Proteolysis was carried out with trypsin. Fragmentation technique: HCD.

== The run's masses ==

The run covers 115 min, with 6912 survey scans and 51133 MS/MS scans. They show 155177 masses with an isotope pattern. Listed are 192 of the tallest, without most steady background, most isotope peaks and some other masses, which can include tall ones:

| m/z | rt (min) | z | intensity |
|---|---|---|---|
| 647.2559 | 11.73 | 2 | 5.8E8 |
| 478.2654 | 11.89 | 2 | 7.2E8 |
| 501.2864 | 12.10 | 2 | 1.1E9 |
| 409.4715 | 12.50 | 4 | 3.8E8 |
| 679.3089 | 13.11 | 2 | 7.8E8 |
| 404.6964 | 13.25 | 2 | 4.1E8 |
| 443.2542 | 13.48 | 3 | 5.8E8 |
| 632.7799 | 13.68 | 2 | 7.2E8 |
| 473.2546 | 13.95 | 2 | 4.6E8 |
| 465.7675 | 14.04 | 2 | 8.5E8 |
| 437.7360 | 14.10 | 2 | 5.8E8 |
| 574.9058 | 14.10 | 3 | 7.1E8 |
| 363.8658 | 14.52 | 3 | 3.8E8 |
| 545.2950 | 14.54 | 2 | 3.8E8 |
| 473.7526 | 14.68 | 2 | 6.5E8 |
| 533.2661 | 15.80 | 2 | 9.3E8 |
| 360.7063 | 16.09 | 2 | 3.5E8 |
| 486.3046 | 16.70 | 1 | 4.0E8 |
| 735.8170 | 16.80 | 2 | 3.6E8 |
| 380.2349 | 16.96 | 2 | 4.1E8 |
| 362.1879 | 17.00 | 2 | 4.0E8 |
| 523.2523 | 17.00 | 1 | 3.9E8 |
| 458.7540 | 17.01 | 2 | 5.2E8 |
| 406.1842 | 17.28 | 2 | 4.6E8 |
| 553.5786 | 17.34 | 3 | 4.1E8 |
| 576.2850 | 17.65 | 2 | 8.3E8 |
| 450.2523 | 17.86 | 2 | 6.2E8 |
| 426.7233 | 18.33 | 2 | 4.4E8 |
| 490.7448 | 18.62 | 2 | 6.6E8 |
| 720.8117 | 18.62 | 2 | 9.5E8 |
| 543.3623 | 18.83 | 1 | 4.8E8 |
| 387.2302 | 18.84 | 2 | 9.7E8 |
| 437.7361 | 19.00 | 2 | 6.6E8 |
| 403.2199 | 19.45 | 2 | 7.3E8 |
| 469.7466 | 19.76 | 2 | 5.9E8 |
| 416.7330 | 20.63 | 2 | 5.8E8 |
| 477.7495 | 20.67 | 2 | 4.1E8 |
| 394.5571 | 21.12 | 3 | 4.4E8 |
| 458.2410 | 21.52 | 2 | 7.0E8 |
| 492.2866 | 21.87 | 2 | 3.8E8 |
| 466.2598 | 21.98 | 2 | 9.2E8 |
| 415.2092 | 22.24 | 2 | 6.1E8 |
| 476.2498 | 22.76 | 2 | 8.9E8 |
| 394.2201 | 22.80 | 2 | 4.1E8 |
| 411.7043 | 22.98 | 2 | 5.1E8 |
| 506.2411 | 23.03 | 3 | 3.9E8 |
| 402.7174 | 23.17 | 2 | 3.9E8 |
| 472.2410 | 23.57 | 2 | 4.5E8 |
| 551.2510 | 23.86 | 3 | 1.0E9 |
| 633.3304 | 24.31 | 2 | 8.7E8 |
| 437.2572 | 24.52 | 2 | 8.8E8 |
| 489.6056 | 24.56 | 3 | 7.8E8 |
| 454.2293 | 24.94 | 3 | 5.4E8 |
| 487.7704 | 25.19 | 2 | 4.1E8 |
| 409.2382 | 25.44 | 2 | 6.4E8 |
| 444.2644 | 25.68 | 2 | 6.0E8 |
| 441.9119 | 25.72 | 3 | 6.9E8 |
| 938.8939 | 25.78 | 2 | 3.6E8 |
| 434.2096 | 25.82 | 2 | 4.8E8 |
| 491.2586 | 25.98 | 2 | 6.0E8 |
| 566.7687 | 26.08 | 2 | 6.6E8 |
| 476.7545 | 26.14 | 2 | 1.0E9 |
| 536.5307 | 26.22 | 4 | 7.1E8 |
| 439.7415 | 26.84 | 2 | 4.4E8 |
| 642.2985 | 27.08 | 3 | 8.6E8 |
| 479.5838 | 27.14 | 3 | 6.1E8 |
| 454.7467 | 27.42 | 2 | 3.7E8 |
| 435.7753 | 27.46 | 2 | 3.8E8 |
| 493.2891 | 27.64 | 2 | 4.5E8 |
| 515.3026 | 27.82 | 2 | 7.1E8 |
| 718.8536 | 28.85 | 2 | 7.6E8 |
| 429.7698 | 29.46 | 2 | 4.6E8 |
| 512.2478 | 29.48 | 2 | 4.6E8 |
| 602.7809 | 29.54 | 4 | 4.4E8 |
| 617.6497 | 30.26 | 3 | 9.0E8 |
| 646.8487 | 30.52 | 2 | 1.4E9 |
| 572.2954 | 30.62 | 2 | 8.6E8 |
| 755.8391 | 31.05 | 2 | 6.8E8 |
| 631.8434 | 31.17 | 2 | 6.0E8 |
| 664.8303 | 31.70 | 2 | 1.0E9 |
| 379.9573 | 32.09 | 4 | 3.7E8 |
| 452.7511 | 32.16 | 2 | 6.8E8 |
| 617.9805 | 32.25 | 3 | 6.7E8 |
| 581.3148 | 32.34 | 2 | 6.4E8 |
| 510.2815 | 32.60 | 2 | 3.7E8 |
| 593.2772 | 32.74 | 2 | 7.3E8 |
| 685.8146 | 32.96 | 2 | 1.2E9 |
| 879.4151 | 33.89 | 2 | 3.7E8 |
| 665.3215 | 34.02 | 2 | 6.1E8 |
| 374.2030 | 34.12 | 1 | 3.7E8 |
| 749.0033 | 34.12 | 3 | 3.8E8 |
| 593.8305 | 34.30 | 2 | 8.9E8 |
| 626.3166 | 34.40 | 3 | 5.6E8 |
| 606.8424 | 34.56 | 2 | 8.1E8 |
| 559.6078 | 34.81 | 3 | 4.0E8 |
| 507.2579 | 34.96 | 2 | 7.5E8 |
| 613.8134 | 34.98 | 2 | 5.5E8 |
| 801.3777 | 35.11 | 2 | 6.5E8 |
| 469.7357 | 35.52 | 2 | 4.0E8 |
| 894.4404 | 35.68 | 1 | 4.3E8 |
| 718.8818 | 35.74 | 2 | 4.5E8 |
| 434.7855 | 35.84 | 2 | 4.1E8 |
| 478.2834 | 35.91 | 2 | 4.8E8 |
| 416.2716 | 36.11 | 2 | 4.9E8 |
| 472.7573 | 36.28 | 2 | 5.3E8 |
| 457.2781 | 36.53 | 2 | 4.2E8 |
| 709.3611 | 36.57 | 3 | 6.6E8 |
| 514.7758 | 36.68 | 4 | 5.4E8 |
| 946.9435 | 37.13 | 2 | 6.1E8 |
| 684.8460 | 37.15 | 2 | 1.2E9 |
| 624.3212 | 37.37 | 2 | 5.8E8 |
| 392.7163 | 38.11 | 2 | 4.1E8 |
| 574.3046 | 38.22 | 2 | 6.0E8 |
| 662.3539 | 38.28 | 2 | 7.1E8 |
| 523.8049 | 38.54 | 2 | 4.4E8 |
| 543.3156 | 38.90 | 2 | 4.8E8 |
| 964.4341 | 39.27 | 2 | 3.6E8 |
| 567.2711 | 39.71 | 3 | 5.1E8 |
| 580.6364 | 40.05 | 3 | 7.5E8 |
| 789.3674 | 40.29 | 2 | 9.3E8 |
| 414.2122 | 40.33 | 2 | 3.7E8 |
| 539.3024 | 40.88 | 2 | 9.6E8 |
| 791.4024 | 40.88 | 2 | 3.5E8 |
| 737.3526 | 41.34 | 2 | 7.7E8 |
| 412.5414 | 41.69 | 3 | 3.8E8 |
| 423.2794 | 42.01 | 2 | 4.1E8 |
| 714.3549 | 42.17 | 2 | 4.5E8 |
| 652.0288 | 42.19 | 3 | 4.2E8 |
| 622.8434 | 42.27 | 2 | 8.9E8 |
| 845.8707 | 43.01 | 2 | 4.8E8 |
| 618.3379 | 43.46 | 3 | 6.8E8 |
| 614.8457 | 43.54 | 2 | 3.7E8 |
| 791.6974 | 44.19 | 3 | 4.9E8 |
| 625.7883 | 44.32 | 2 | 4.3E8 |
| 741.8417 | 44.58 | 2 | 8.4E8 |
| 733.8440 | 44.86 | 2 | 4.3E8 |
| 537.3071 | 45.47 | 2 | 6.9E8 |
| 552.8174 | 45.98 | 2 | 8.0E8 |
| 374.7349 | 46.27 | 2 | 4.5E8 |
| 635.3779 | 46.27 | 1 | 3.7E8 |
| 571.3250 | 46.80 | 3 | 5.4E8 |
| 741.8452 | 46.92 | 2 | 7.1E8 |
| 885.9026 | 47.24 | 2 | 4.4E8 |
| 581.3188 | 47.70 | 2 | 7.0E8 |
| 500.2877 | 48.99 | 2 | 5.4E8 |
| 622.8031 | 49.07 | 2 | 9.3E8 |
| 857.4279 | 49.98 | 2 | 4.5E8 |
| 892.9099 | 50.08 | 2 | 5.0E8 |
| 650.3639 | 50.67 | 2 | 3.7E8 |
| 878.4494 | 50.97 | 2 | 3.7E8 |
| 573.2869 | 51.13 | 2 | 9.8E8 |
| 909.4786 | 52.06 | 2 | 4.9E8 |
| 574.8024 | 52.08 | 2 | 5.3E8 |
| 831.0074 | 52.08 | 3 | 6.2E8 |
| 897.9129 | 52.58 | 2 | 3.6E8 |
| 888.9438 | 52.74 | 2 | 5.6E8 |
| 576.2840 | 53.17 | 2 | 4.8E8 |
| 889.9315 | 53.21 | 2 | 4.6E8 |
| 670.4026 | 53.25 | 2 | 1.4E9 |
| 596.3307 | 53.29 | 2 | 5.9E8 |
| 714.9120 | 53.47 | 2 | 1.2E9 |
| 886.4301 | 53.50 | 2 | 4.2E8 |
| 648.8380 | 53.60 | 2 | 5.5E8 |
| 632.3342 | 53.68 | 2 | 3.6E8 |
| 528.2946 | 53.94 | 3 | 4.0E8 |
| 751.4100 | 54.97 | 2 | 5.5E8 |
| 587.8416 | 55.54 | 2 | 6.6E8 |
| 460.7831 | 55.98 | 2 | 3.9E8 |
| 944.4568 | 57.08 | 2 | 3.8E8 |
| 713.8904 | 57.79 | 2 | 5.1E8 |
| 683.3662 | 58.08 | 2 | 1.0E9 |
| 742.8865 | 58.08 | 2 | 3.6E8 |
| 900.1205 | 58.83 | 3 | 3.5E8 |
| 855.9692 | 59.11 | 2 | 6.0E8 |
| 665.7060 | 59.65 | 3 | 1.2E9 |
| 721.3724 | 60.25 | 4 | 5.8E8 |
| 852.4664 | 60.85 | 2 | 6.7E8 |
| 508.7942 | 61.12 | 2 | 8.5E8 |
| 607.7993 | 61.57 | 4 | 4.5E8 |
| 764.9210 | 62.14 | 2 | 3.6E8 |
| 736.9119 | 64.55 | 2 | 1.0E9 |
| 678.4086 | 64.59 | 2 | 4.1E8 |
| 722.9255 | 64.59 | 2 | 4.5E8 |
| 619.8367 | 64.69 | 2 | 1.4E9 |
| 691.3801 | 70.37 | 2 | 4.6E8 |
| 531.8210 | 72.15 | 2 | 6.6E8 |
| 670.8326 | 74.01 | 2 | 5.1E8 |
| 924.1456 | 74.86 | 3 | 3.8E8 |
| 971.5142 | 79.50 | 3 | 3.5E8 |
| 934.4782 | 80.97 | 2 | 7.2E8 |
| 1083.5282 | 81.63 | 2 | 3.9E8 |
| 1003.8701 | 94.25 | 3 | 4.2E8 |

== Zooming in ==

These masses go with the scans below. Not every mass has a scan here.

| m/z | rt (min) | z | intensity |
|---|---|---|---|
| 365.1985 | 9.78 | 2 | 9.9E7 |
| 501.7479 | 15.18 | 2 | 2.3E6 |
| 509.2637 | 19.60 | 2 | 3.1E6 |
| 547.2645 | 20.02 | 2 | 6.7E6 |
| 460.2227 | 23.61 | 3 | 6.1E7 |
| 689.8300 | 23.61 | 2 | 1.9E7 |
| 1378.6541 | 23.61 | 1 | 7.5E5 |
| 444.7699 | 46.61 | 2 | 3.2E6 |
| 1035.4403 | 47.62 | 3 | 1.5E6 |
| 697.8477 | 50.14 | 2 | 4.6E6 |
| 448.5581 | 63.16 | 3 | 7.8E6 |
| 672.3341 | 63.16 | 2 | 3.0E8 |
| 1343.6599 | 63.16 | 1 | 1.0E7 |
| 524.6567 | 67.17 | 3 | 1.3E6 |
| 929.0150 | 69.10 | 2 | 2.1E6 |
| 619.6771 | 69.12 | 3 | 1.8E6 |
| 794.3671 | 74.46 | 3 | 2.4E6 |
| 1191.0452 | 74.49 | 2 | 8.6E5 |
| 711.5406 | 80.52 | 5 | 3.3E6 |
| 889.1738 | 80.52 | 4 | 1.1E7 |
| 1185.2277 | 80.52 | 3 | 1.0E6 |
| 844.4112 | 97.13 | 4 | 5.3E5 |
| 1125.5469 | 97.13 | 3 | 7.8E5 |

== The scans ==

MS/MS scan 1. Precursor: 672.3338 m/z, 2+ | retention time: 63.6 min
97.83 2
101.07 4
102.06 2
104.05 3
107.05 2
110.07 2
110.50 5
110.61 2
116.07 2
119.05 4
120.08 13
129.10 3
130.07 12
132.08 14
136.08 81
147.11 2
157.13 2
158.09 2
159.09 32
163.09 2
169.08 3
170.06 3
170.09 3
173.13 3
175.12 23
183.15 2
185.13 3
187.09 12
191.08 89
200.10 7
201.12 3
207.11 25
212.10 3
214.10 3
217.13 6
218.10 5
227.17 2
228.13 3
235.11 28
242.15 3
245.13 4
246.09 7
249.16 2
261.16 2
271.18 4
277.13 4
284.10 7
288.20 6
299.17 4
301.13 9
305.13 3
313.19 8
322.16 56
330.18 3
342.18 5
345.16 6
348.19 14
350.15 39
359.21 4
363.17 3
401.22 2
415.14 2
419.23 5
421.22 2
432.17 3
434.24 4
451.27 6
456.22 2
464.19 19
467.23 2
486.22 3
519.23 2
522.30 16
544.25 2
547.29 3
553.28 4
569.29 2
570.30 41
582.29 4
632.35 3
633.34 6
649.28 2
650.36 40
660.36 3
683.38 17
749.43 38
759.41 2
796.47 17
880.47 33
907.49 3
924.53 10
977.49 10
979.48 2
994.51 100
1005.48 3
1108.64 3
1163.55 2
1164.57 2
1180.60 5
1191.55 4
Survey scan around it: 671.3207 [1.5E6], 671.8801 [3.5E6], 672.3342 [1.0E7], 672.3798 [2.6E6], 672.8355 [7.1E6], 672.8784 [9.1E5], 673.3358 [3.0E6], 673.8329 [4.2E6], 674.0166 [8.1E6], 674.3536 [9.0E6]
Proposed sequence: YWNMVQAYLR
P(correct): 99%
Competing matches: none
What each peak is:
101.07	immonium Q
104.05	immonium M
136.08	immonium Y
158.09	y1-NH3
159.09	immonium W
175.12	y1
200.10	QA internal
207.11	AY-CO internal
218.10	NM-CO internal
228.13	VQ internal
235.11	AY internal
246.09	NM internal
271.18	y2-NH3
288.20	y2
299.17	VQA internal
301.13	WN internal
322.16	a2
345.16	NMV internal
348.19	AYL internal
350.15	b2
363.17	QAY internal
432.17	WNM internal
434.24	y3-NH3
451.27	y3
464.19	b3
522.30	y4
582.29	y9-NH3^2+
633.34	y5-NH3
650.36	y5
749.43	y6
880.47	y7
977.49	y8-NH3
994.51	y8
1180.60	y9

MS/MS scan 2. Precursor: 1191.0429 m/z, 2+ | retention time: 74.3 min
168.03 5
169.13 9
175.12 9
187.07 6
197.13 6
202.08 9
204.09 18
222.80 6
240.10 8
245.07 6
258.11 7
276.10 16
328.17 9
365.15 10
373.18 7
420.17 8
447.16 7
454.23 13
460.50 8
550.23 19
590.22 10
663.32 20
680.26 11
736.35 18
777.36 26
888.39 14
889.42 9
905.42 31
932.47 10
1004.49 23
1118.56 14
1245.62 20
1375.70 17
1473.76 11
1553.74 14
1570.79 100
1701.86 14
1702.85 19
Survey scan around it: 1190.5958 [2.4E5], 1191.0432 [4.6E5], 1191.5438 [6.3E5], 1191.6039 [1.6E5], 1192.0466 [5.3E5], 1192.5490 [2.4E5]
Proposed sequence: NSYGEEMPVEQLVQNLC[+57.0215]NEK
P(correct): 99%
Competing matches: none
What each peak is:
169.13	PV-CO internal
187.07	GE internal
197.13	PV internal
202.08	b2
240.10	EQ-H2O internal
258.11	EQ internal
365.15	b3
373.18	y3-NH3
447.16	GEEM internal
454.23	PVEQ internal
550.23	y4
663.32	y5
680.26	b6
777.36	y6
888.39	y7-NH3
905.42	y7
1004.49	y8
1245.62	y10
1473.76	y12
1553.74	y13-NH3
1570.79	y13
1701.86	y14
1702.85	y14 isotope

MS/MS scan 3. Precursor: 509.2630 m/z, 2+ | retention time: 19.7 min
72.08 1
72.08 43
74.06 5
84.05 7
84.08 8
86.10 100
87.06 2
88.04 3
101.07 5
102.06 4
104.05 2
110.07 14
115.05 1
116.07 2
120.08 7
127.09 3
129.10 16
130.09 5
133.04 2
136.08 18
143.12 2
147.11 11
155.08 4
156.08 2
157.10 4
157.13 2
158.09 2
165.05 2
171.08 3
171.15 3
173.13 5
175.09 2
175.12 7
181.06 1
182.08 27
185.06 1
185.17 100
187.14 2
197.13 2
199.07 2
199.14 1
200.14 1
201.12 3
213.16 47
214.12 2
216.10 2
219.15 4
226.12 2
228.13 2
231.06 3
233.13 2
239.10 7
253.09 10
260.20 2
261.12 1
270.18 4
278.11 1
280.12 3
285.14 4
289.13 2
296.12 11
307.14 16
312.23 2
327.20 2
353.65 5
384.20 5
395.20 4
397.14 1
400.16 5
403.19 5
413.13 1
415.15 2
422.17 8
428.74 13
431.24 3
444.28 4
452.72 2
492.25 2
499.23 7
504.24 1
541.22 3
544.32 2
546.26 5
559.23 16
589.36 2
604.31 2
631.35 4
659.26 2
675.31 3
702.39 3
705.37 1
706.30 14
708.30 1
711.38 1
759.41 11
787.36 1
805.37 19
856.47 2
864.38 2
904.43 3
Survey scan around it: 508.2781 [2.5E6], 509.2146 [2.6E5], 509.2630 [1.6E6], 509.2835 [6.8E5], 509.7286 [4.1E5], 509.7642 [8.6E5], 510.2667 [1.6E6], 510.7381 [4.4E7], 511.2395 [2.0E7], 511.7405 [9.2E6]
Proposed sequence: LVVFHDC[+57.0215]K
P(correct): 99%
Competing matches: none
What each peak is:
72.08	immonium V
84.08	immonium K-NH3
86.10	immonium L/I
88.04	immonium D
110.07	immonium H
120.08	immonium F
129.10	y1-H2O
130.09	y1-NH3
133.04	immonium C(cam)
147.11	y1
171.15	VV-CO internal
185.17	a2
199.14	VV internal
213.16	b2
253.09	HD internal
280.12	y4^2+
285.14	FH internal
289.13	y2-H2O
307.14	y2
312.23	b3
353.65	y5^2+
384.20	VFH internal
400.16	FHD internal
403.19	y6^2+
413.13	HDC[+57.0215] internal
422.17	y3
452.72	y7^2+
499.23	VFHD internal
541.22	y4-H2O
559.23	y4
706.30	y5
711.38	b6
787.36	y6-H2O
805.37	y6
904.43	y7

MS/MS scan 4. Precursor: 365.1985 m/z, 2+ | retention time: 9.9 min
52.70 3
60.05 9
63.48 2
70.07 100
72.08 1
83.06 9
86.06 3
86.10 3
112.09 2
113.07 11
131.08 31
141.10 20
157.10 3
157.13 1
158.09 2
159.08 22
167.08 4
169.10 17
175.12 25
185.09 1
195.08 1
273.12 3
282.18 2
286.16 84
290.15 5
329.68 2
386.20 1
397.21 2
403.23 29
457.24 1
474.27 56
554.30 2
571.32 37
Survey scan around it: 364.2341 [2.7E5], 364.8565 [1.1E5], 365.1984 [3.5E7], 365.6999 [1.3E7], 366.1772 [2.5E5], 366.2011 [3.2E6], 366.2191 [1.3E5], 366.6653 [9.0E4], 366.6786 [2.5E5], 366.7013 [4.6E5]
Proposed sequence: ASPADLR
P(correct): 75%
Competing matches: ASPALDR (prob. 20%)
The peaks leave doubt about the order of one residue pair.
What each peak is, taking the likeliest candidate:
60.05	immonium S
70.07	immonium P
86.10	immonium L/I
112.09	immonium R-NH3
131.08	a2
141.10	PA-CO internal
157.10	SP-CO internal
158.09	y1-NH3
159.08	b2
167.08	SP-H2O internal
169.10	PA internal
175.12	y1
185.09	SP internal
286.16	y5^2+
329.68	y6^2+
386.20	y3-NH3
397.21	PADL internal
403.23	y3
457.24	y4-NH3
474.27	y4
554.30	y5-NH3
571.32	y5

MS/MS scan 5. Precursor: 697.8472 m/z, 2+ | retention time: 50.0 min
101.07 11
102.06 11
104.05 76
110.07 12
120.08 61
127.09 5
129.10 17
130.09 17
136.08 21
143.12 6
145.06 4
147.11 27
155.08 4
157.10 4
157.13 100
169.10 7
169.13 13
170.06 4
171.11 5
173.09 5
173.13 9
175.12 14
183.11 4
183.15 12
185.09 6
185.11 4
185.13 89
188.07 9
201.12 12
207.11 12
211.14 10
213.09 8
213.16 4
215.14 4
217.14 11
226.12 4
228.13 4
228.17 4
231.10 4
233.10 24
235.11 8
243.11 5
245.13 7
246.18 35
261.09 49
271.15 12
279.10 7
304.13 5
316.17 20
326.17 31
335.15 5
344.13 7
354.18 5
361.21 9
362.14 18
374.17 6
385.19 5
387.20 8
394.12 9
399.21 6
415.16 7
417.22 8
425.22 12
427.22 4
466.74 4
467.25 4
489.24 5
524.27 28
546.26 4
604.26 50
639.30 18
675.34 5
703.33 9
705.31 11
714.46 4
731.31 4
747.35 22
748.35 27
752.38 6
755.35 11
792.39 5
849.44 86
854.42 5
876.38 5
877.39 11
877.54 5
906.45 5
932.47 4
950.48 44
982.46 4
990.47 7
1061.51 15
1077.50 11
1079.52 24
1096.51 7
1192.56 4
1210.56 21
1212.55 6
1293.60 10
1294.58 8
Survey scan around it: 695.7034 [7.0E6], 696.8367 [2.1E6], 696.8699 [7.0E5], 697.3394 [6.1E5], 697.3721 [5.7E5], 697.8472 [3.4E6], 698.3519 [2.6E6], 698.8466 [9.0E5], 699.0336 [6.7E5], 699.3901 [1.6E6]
Proposed sequence: ALMETPLDYDVK
P(correct): 99%
Competing matches: none
What each peak is:
102.06	immonium E
104.05	immonium M
129.10	y1-H2O
130.09	y1-NH3
136.08	immonium Y
147.11	y1
157.13	a2
183.15	PL-CO internal
185.13	b2
211.14	PL internal
213.09	ET-H2O internal
217.14	LM-CO internal
228.17	y2-H2O
231.10	ET internal
233.10	ME-CO internal
245.13	LM internal
246.18	y2
261.09	ME internal
279.10	DY internal
316.17	b3
326.17	PLD internal
344.13	MET-H2O internal
361.21	y3
362.14	MET internal
374.17	LME internal
394.12	DYD internal
425.22	y7^2+
427.22	TPLD internal
466.74	y8-H2O^2+
489.24	PLDY internal
524.27	y4
546.26	b5
604.26	PLDYD internal
639.30	y5
703.33	PLDYDV internal
752.38	y6
849.44	y7
932.47	y8-H2O
950.48	y8
1061.51	y9-H2O
1079.52	y9
1192.56	y10-H2O
1210.56	y10

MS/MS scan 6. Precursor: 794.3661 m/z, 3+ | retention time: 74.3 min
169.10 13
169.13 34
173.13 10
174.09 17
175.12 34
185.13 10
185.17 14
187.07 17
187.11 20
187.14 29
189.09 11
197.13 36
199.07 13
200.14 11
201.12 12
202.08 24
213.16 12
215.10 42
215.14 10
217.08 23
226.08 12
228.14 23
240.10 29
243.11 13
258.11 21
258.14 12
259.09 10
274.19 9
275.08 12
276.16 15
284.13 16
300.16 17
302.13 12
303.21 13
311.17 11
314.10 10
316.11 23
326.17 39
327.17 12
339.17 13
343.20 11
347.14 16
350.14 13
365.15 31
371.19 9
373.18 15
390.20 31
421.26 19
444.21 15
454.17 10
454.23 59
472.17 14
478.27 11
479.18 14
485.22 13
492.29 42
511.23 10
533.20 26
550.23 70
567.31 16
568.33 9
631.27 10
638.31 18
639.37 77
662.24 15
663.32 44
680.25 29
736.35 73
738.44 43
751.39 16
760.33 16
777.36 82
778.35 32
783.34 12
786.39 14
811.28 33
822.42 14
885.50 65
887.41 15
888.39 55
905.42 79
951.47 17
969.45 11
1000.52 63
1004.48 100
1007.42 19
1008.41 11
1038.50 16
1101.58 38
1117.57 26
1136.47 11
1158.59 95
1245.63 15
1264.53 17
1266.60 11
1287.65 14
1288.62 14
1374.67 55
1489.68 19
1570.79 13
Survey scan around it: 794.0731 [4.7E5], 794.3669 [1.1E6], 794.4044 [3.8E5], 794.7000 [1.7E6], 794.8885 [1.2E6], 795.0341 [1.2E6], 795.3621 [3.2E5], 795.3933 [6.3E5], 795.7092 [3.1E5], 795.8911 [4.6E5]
Same neutral mass as scan 2, in a different charge state and at about the same time. The peaks in common include scan 2's b6, y4, y5, y6, y7, y8, y10 and y13.
Proposed sequence: NSYGEEMPVEQLVQNLC[+57.0215]NEK
P(correct): 99%
Competing matches: none
What each peak is:
174.09	a2
202.08	b2
258.14	y2-H2O
276.16	y2
316.11	GEE internal
326.17	PVE internal
347.14	b3-H2O
350.14	YGE internal
365.15	b3
371.19	EQL internal
373.18	y3-NH3
390.20	y3
444.21	y7-H2O^2+
454.23	PVEQ internal
479.18	YGEE internal
533.20	b5-H2O
550.23	y4
567.31	PVEQL internal
662.24	b6-H2O
663.32	y5
680.25	b6
760.33	y6-NH3
777.36	y6
811.28	b7
887.41	y7-H2O
888.39	y7-NH3
905.42	y7
1004.48	y8
1007.42	b9
1117.57	y9
1136.47	b10
1245.63	y10
1264.53	b11
1374.67	y11
1570.79	y13

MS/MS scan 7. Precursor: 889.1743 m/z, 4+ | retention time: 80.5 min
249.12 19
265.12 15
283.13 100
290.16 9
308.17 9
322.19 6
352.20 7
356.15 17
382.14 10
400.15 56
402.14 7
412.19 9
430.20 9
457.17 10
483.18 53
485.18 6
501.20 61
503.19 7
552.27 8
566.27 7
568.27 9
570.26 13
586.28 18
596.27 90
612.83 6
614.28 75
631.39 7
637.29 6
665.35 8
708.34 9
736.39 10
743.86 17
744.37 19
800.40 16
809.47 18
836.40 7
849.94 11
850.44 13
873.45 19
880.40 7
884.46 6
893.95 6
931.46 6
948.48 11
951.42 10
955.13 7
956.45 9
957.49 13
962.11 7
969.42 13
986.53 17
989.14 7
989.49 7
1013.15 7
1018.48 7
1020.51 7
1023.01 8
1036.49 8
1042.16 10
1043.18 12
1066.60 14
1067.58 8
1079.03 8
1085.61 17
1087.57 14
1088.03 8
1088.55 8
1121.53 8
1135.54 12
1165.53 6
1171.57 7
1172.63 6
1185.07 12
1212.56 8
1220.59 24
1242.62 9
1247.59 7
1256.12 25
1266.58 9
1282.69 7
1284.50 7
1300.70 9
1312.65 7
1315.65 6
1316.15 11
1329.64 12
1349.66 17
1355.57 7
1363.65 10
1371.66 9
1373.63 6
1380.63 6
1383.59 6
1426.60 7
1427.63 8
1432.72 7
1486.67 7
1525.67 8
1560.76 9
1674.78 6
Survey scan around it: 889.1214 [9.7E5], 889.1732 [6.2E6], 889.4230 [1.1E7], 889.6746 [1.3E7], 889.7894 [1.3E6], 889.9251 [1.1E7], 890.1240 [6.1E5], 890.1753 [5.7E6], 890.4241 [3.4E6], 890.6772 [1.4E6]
Proposed sequence: MMHTIPEEPVLAHIVSQMENESNQHVAAFTY
P(correct): 99%
Competing matches: none
What each peak is:
249.12	FT internal
265.12	y2-H2O
283.13	y2
308.17	HVA internal
322.19	LAH internal
352.20	HTI internal
356.15	PEE internal
382.14	b3-H2O
400.15	b3
412.19	y3-H2O
430.20	y3
483.18	b4-H2O
501.20	b4
503.19	QMEN internal
552.27	PEEPV internal
586.28	a5
596.27	b5-H2O
614.28	b5
631.39	PVLAHI internal
665.35	PEEPVL internal
743.86	b13^2+
744.37	b13^2+ isotope
800.40	b14^2+
849.94	b15^2+
850.44	b15^2+ isotope
884.46	b16-H2O^2+
948.48	b17-H2O^2+
957.49	b17^2+
969.42	b8
1018.48	b27^3+
1023.01	b18^2+
1042.16	b28^3+
1135.54	b20-H2O^2+
1165.53	b10
1266.58	y11
1349.66	b12
1373.63	b24^2+
1380.63	y12

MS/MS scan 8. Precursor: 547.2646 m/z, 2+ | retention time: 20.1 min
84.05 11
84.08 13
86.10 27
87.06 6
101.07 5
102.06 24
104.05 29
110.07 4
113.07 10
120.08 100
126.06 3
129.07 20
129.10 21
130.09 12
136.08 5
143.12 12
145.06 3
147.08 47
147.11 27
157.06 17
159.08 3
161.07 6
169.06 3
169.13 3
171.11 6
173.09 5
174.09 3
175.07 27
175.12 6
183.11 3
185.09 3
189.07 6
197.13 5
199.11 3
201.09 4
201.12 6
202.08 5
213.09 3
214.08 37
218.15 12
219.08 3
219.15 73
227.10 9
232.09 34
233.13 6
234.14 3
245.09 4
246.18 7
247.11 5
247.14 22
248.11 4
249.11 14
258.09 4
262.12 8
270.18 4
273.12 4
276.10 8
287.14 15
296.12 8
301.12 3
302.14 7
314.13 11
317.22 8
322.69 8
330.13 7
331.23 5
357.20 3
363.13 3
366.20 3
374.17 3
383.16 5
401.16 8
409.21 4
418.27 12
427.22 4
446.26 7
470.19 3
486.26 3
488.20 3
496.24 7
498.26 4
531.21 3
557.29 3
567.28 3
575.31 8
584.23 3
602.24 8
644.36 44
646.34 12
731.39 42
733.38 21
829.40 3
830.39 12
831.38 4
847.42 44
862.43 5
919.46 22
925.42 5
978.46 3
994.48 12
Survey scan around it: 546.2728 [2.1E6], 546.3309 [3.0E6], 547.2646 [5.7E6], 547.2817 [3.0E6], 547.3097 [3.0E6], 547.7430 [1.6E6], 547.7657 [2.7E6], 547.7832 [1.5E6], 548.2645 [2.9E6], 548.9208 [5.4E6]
Proposed sequence: SSGMSPESIAK
P(correct): 99%
Competing matches: none
What each peak is:
84.05	immonium E-H2O
84.08	immonium K-NH3
86.10	immonium L/I
102.06	immonium E
104.05	immonium M
129.10	y1-H2O
130.09	y1-NH3
147.08	a2
147.11	y1
157.06	b2-H2O
175.07	b2
201.12	y2-NH3
214.08	b3-H2O
218.15	y2
232.09	b3
258.09	SGM-H2O internal
276.10	SGM internal
296.12	SPE-H2O internal
314.13	SPE internal
322.69	y6^2+
331.23	y3
357.20	y7-H2O^2+
363.13	b4
366.20	y7^2+
418.27	y4
427.22	PESI internal
498.26	PESIA internal
644.36	y6
731.39	y7
862.43	y8
919.46	y9
Another precursor seems to contribute: VFNSAEEAVK (2+, m/z 547.28): y2 246.18, b2 247.14, y3 317.22, y4 446.26, y5 575.31, y6 646.34, y7 733.38, y8 847.42, y9 994.48

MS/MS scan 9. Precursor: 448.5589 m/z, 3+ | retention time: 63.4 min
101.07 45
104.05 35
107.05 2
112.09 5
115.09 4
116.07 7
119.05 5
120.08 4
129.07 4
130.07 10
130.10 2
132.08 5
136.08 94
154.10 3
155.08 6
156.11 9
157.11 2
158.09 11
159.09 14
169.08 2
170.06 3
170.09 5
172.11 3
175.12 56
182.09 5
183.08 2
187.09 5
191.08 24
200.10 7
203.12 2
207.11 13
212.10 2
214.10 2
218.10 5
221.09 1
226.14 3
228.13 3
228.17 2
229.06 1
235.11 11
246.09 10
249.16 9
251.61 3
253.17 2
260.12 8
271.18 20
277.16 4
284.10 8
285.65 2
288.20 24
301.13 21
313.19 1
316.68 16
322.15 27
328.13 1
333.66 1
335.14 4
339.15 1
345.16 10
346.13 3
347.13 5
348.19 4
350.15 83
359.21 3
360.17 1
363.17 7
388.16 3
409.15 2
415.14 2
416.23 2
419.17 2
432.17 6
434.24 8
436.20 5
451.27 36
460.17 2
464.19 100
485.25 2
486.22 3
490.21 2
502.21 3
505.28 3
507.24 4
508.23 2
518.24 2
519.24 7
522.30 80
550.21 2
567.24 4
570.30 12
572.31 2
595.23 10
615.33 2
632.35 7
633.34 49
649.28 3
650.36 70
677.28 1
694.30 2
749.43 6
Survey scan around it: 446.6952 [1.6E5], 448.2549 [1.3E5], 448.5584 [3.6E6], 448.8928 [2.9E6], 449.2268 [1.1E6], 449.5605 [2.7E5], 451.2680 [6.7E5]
Same neutral mass as scan 1, in a different charge state and at about the same time. Recurring here: that scan's b2, b3, y1, y2, y3, y4, y5 and y6.
Proposed sequence: YWNMVQAYLR
P(correct): 99%
Competing matches: none
What each peak is:
101.07	immonium Q
104.05	immonium M
112.09	immonium R-NH3
136.08	immonium Y
157.11	y1-H2O
158.09	y1-NH3
159.09	immonium W
172.11	QA-CO internal
175.12	y1
200.10	QA internal
207.11	AY-CO internal
218.10	NM-CO internal
226.14	y3^2+
228.13	VQ internal
235.11	AY internal
246.09	NM internal
249.16	YL-CO internal
271.18	y2-NH3
277.16	YL internal
288.20	y2
301.13	WN internal
322.15	a2
345.16	NMV internal
348.19	AYL internal
350.15	b2
363.17	QAY internal
432.17	WNM internal
434.24	y3-NH3
436.20	a3
451.27	y3
464.19	b3
505.28	y4-NH3
522.30	y4
567.24	a4
595.23	b4
633.34	y5-NH3
650.36	y5
677.28	b5-NH3
694.30	b5
749.43	y6

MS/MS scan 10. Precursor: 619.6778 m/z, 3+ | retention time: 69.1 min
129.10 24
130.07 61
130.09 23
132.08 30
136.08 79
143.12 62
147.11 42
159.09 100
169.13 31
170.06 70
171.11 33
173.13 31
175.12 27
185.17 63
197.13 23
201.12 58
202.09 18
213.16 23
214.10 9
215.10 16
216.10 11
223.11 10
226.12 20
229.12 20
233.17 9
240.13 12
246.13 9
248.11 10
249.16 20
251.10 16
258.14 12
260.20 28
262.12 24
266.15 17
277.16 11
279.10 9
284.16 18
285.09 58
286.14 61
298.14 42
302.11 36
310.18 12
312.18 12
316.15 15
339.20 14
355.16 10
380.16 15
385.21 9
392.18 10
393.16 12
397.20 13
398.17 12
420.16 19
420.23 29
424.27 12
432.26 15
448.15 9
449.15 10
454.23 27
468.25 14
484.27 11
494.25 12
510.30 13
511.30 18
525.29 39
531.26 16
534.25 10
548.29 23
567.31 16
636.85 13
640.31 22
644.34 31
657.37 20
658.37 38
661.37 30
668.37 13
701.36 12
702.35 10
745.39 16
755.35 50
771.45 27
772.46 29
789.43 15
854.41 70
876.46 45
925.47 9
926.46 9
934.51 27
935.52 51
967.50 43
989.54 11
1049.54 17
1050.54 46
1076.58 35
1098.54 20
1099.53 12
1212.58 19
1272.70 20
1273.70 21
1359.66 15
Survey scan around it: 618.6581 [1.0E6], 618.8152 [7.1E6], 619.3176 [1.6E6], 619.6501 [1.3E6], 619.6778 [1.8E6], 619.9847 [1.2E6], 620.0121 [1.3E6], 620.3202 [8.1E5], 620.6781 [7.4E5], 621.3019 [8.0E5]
Proposed sequence: AVDLSVPVSLSQLQC[+57.0215]LK
P(correct): 99%
Competing matches: none
What each peak is:
129.10	y1-H2O
130.09	y1-NH3
143.12	a2
147.11	y1
171.11	b2
258.14	a3
260.20	y2
266.15	SVP-H2O internal
284.16	SVP internal
286.14	b3
298.14	DLS-H2O internal
316.15	DLS internal
420.23	y3
468.25	b5-H2O
531.26	y4-NH3
548.29	y4
567.31	b6-H2O
636.85	y11^2+
644.34	y5-NH3
661.37	y5
789.43	y6
876.46	y7
989.54	y8
1076.58	y9
1272.70	y11
1273.70	y11 isotope

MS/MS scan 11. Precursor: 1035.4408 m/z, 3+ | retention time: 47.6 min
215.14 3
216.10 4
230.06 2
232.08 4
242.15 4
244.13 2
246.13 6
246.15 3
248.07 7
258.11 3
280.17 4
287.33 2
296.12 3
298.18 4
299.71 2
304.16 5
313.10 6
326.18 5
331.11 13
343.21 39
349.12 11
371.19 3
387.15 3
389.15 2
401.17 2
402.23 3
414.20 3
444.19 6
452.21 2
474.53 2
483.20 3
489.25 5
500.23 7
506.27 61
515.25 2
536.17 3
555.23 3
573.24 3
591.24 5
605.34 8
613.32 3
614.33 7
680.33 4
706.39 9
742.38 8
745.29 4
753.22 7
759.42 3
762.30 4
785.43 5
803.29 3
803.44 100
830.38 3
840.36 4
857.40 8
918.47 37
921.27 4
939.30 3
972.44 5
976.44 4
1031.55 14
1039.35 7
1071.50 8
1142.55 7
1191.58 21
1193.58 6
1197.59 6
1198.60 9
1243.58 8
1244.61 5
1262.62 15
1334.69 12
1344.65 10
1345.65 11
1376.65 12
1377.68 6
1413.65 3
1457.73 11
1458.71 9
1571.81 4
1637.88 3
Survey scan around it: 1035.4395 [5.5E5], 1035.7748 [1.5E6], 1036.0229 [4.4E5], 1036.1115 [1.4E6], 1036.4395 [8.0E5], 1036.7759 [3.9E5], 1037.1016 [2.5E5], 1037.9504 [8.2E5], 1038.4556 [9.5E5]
Proposed sequence: C[+57.0215]STLENGITGC[+57.0215]C[+57.0215]C[+57.0215]NTNAC[+57.0215]IDPTVYPAR
P(correct): 99%
Competing matches: none
What each peak is:
215.14	TL internal
216.10	NT internal
230.06	b2-H2O
232.08	AC[+57.0215] internal
246.15	y2
248.07	b2
280.17	PTV-H2O internal
298.18	PTV internal
326.18	y3-NH3
331.11	b3-H2O
343.21	y3
349.12	b3
389.15	C[+57.0215]ID internal
402.23	y7^2+
414.20	LENG internal
444.19	b4-H2O
489.25	y4-NH3
506.27	y4
573.24	b5-H2O
591.24	b5
605.34	y5
680.33	y12-NH3^2+
706.39	y6
745.29	b7-NH3
762.30	b7
785.43	y7-H2O
803.44	y7
918.47	y8
976.44	b9
1031.55	y9
1191.58	y10
1244.61	y11-H2O
1262.62	y11
1376.65	y12

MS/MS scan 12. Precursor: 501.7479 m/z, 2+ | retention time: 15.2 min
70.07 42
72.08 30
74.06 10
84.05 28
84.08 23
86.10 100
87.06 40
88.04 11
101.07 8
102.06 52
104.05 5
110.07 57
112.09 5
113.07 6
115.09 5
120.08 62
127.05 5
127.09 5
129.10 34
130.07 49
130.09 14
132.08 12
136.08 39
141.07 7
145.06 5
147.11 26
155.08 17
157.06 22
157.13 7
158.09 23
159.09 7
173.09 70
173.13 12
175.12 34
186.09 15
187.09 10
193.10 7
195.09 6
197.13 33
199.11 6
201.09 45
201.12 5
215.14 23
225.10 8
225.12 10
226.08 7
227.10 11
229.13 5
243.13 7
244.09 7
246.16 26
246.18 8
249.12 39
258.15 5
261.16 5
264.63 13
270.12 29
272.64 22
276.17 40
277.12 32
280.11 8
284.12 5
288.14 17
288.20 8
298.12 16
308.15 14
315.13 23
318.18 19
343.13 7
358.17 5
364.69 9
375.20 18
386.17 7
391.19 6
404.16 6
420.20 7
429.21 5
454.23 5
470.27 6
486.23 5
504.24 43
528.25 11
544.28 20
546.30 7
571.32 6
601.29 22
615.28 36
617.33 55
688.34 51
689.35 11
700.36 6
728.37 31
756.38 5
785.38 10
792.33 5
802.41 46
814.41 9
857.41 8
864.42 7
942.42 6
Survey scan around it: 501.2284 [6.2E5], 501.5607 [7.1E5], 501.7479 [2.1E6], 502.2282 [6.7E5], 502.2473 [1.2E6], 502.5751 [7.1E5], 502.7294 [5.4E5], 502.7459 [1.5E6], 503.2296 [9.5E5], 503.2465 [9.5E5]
Proposed sequence: AENALEEAR
P(correct): 99%
Competing matches: none
What each peak is:
84.05	immonium E-H2O
86.10	immonium L/I
87.06	immonium N
102.06	immonium E
112.09	immonium R-NH3
158.09	y1-NH3
173.09	a2
175.12	y1
201.09	b2
229.13	y2-NH3
246.16	y2
315.13	b3
358.17	y3-NH3
375.20	y3
386.17	b4
486.23	y4-H2O
504.24	y4
617.33	y5
785.38	y7-NH3
802.41	y7

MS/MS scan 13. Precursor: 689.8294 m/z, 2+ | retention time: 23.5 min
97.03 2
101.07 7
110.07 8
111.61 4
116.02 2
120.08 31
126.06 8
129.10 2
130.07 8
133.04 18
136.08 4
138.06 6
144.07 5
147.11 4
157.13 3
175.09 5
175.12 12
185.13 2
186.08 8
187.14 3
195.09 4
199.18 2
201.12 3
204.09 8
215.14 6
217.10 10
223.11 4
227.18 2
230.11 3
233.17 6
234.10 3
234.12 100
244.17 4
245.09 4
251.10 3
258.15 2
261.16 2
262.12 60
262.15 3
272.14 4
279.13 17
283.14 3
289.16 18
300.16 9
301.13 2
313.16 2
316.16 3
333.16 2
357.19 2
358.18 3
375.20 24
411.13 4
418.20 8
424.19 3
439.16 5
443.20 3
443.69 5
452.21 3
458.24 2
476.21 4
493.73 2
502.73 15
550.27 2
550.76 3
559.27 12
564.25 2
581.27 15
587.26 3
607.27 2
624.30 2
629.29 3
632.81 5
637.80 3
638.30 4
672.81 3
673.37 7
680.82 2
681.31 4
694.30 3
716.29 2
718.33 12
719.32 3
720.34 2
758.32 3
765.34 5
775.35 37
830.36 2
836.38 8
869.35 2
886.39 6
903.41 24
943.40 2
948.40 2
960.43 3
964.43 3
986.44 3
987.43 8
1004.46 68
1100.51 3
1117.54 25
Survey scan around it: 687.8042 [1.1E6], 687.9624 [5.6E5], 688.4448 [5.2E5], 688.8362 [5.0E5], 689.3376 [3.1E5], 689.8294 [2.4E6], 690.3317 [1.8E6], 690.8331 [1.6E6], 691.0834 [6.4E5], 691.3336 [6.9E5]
Proposed sequence: NFITQGHYENR
P(correct): 99%
Competing matches: none
What each peak is:
101.07	immonium Q
110.07	immonium H
120.08	immonium F
136.08	immonium Y
175.12	y1
187.14	IT-CO internal
195.09	GH internal
215.14	IT internal
230.11	TQ internal
233.17	FI-CO internal
234.12	a2
245.09	b2-NH3
261.16	FI internal
262.12	b2
272.14	y2-NH3
289.16	y2
301.13	HY internal
357.19	b3-H2O
358.18	b3-NH3
375.20	b3
418.20	y3
443.20	y7-H2O^2+
443.69	y7-NH3^2+
452.21	y7^2+
458.24	b4-H2O
493.73	y8-H2O^2+
502.73	y8^2+
550.27	y9-H2O^2+
550.76	y9-NH3^2+
559.27	y9^2+
581.27	y4
624.30	y10-NH3^2+
632.81	y10^2+
681.31	parent-NH3^2+
718.33	y5
758.32	y6-NH3
775.35	y6
886.39	y7-NH3
903.41	y7
986.44	y8-H2O
987.43	y8-NH3
1004.46	y8
1100.51	y9-NH3
1117.54	y9

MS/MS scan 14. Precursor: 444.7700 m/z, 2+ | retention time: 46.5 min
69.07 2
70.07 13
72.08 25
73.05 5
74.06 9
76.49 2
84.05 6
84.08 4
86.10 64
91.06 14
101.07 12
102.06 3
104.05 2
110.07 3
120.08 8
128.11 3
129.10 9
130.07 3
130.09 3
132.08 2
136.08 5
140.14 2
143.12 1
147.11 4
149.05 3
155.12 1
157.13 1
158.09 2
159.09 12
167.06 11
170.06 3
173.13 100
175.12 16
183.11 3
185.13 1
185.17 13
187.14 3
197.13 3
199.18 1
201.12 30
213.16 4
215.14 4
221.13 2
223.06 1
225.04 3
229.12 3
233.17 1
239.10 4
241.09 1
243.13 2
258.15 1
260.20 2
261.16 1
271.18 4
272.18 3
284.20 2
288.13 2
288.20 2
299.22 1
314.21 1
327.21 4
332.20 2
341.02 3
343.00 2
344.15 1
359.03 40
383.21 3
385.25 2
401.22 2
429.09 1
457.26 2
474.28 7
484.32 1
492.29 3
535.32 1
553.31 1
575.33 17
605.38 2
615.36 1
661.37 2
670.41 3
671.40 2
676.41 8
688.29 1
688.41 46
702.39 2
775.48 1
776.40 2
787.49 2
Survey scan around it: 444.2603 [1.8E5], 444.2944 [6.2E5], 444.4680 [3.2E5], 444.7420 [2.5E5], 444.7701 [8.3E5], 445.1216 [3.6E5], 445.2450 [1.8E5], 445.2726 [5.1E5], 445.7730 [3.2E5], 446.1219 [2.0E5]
Proposed sequence: TVLTWIR
P(correct): 99%
Competing matches: none
What each peak is:
72.08	immonium V
74.06	a1
86.10	immonium L/I
158.09	y1-NH3
159.09	immonium W
173.13	a2
175.12	y1
183.11	b2-H2O
185.17	VL-CO internal
187.14	LT-CO internal
197.13	LT-H2O internal
201.12	b2
213.16	VL internal
215.14	LT internal
271.18	y2-NH3
288.13	TW internal
288.20	y2
314.21	b3
383.21	LTW-H2O internal
401.22	LTW internal
457.26	y3-NH3
474.28	y3
575.33	y4
670.41	y5-H2O
688.41	y5
787.49	y6

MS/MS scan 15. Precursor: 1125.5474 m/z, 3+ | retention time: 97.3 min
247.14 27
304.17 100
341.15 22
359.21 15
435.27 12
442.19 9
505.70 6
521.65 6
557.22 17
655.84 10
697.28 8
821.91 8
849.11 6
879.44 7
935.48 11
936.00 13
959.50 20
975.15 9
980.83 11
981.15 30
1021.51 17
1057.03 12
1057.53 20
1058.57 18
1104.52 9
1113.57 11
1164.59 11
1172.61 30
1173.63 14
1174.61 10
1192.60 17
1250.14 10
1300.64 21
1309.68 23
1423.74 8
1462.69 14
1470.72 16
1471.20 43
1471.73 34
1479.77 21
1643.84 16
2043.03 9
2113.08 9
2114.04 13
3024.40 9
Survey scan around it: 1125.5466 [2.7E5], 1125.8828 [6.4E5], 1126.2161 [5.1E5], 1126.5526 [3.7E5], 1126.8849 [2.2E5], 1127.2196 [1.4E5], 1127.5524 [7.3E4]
Proposed sequence: FVGMPNETDGTLAGDLNYGLHNVFFTELFR
P(correct): 99%
Competing matches: none
What each peak is:
247.14	b2
304.17	b3
341.15	PNE internal
435.27	y3
442.19	PNET internal
557.22	PNETD internal
821.91	y13^2+
935.48	y15^2+
959.50	y7
1021.51	y17^2+
1057.03	y18^2+
1057.53	y18^2+ isotope
1058.57	y8
1113.57	y19^2+
1172.61	y9
1192.60	y21^2+
1250.14	y22^2+
1300.64	y23^2+
1309.68	y10
1470.72	y26^2+
1479.77	y12
2113.08	y18

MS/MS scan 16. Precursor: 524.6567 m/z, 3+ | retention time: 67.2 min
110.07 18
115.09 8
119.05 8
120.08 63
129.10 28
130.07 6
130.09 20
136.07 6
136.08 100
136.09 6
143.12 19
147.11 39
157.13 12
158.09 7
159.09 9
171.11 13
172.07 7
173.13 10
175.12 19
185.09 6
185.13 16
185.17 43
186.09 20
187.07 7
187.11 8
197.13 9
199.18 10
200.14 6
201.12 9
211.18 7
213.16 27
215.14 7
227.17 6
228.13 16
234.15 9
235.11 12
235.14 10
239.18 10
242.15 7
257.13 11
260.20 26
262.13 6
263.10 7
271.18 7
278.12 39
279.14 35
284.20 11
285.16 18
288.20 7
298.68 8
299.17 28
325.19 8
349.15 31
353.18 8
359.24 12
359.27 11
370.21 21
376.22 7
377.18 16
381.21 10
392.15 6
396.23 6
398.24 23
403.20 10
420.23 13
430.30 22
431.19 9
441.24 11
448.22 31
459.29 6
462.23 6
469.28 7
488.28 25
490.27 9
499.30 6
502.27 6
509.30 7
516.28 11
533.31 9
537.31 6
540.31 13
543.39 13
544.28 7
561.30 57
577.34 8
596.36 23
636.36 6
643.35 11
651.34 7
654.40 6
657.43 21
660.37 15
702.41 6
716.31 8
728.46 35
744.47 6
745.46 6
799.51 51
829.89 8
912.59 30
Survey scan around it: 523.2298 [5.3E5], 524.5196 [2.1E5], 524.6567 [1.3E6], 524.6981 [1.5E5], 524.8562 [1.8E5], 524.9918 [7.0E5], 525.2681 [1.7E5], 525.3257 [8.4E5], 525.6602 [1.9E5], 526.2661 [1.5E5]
Proposed sequence: IVYNAVLAANLAVLK
P(correct): 99%
Competing matches: none
What each peak is:
129.10	y1-H2O
130.09	y1-NH3
136.08	immonium Y
147.11	y1
185.17	a2
213.16	b2
257.13	AAN internal
260.20	y2
284.20	AVL internal
285.16	NAV internal
299.17	ANL internal
349.15	YNA internal
359.27	y3
376.22	b3
377.18	VYN internal
398.24	NAVL internal
430.30	y4
448.22	VYNA internal
490.27	b4
533.31	a5
543.39	y5
544.28	b5-NH3
561.30	b5
643.35	b6-NH3
657.43	y6
660.37	b6
728.46	y7
799.51	y8
912.59	y9

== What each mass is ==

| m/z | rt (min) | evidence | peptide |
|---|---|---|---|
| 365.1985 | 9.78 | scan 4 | ASPADLR (uncertain) |
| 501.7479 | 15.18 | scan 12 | AENALEEAR |
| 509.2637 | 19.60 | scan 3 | LVVFHDC[+57.0215]K |
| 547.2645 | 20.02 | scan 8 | SSGMSPESIAK |
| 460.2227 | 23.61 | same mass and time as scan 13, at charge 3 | NFITQGHYENR |
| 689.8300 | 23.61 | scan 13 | NFITQGHYENR |
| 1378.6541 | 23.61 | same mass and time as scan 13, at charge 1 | NFITQGHYENR |
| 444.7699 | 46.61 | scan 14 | TVLTWIR |
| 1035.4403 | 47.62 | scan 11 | C[+57.0215]STLENGITGC[+57.0215]C[+57.0215]C[+57.0215]NTNAC[+57.0215]IDPTVYPAR |
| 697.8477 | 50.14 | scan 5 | ALMETPLDYDVK |
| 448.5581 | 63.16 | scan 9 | YWNMVQAYLR |
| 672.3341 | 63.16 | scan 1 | YWNMVQAYLR |
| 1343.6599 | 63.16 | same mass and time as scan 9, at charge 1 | YWNMVQAYLR |
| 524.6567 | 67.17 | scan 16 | IVYNAVLAANLAVLK |
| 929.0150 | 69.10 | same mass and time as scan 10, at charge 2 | AVDLSVPVSLSQLQC[+57.0215]LK |
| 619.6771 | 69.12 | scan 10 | AVDLSVPVSLSQLQC[+57.0215]LK |
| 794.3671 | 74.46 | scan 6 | NSYGEEMPVEQLVQNLC[+57.0215]NEK |
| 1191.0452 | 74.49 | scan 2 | NSYGEEMPVEQLVQNLC[+57.0215]NEK |
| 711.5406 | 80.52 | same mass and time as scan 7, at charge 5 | MMHTIPEEPVLAHIVSQMENESNQHVAAFTY |
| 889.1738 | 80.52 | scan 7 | MMHTIPEEPVLAHIVSQMENESNQHVAAFTY |
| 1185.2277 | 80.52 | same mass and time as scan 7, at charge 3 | MMHTIPEEPVLAHIVSQMENESNQHVAAFTY |
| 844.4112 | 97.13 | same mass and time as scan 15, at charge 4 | FVGMPNETDGTLAGDLNYGLHNVFFTELFR |
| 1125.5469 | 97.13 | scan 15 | FVGMPNETDGTLAGDLNYGLHNVFFTELFR |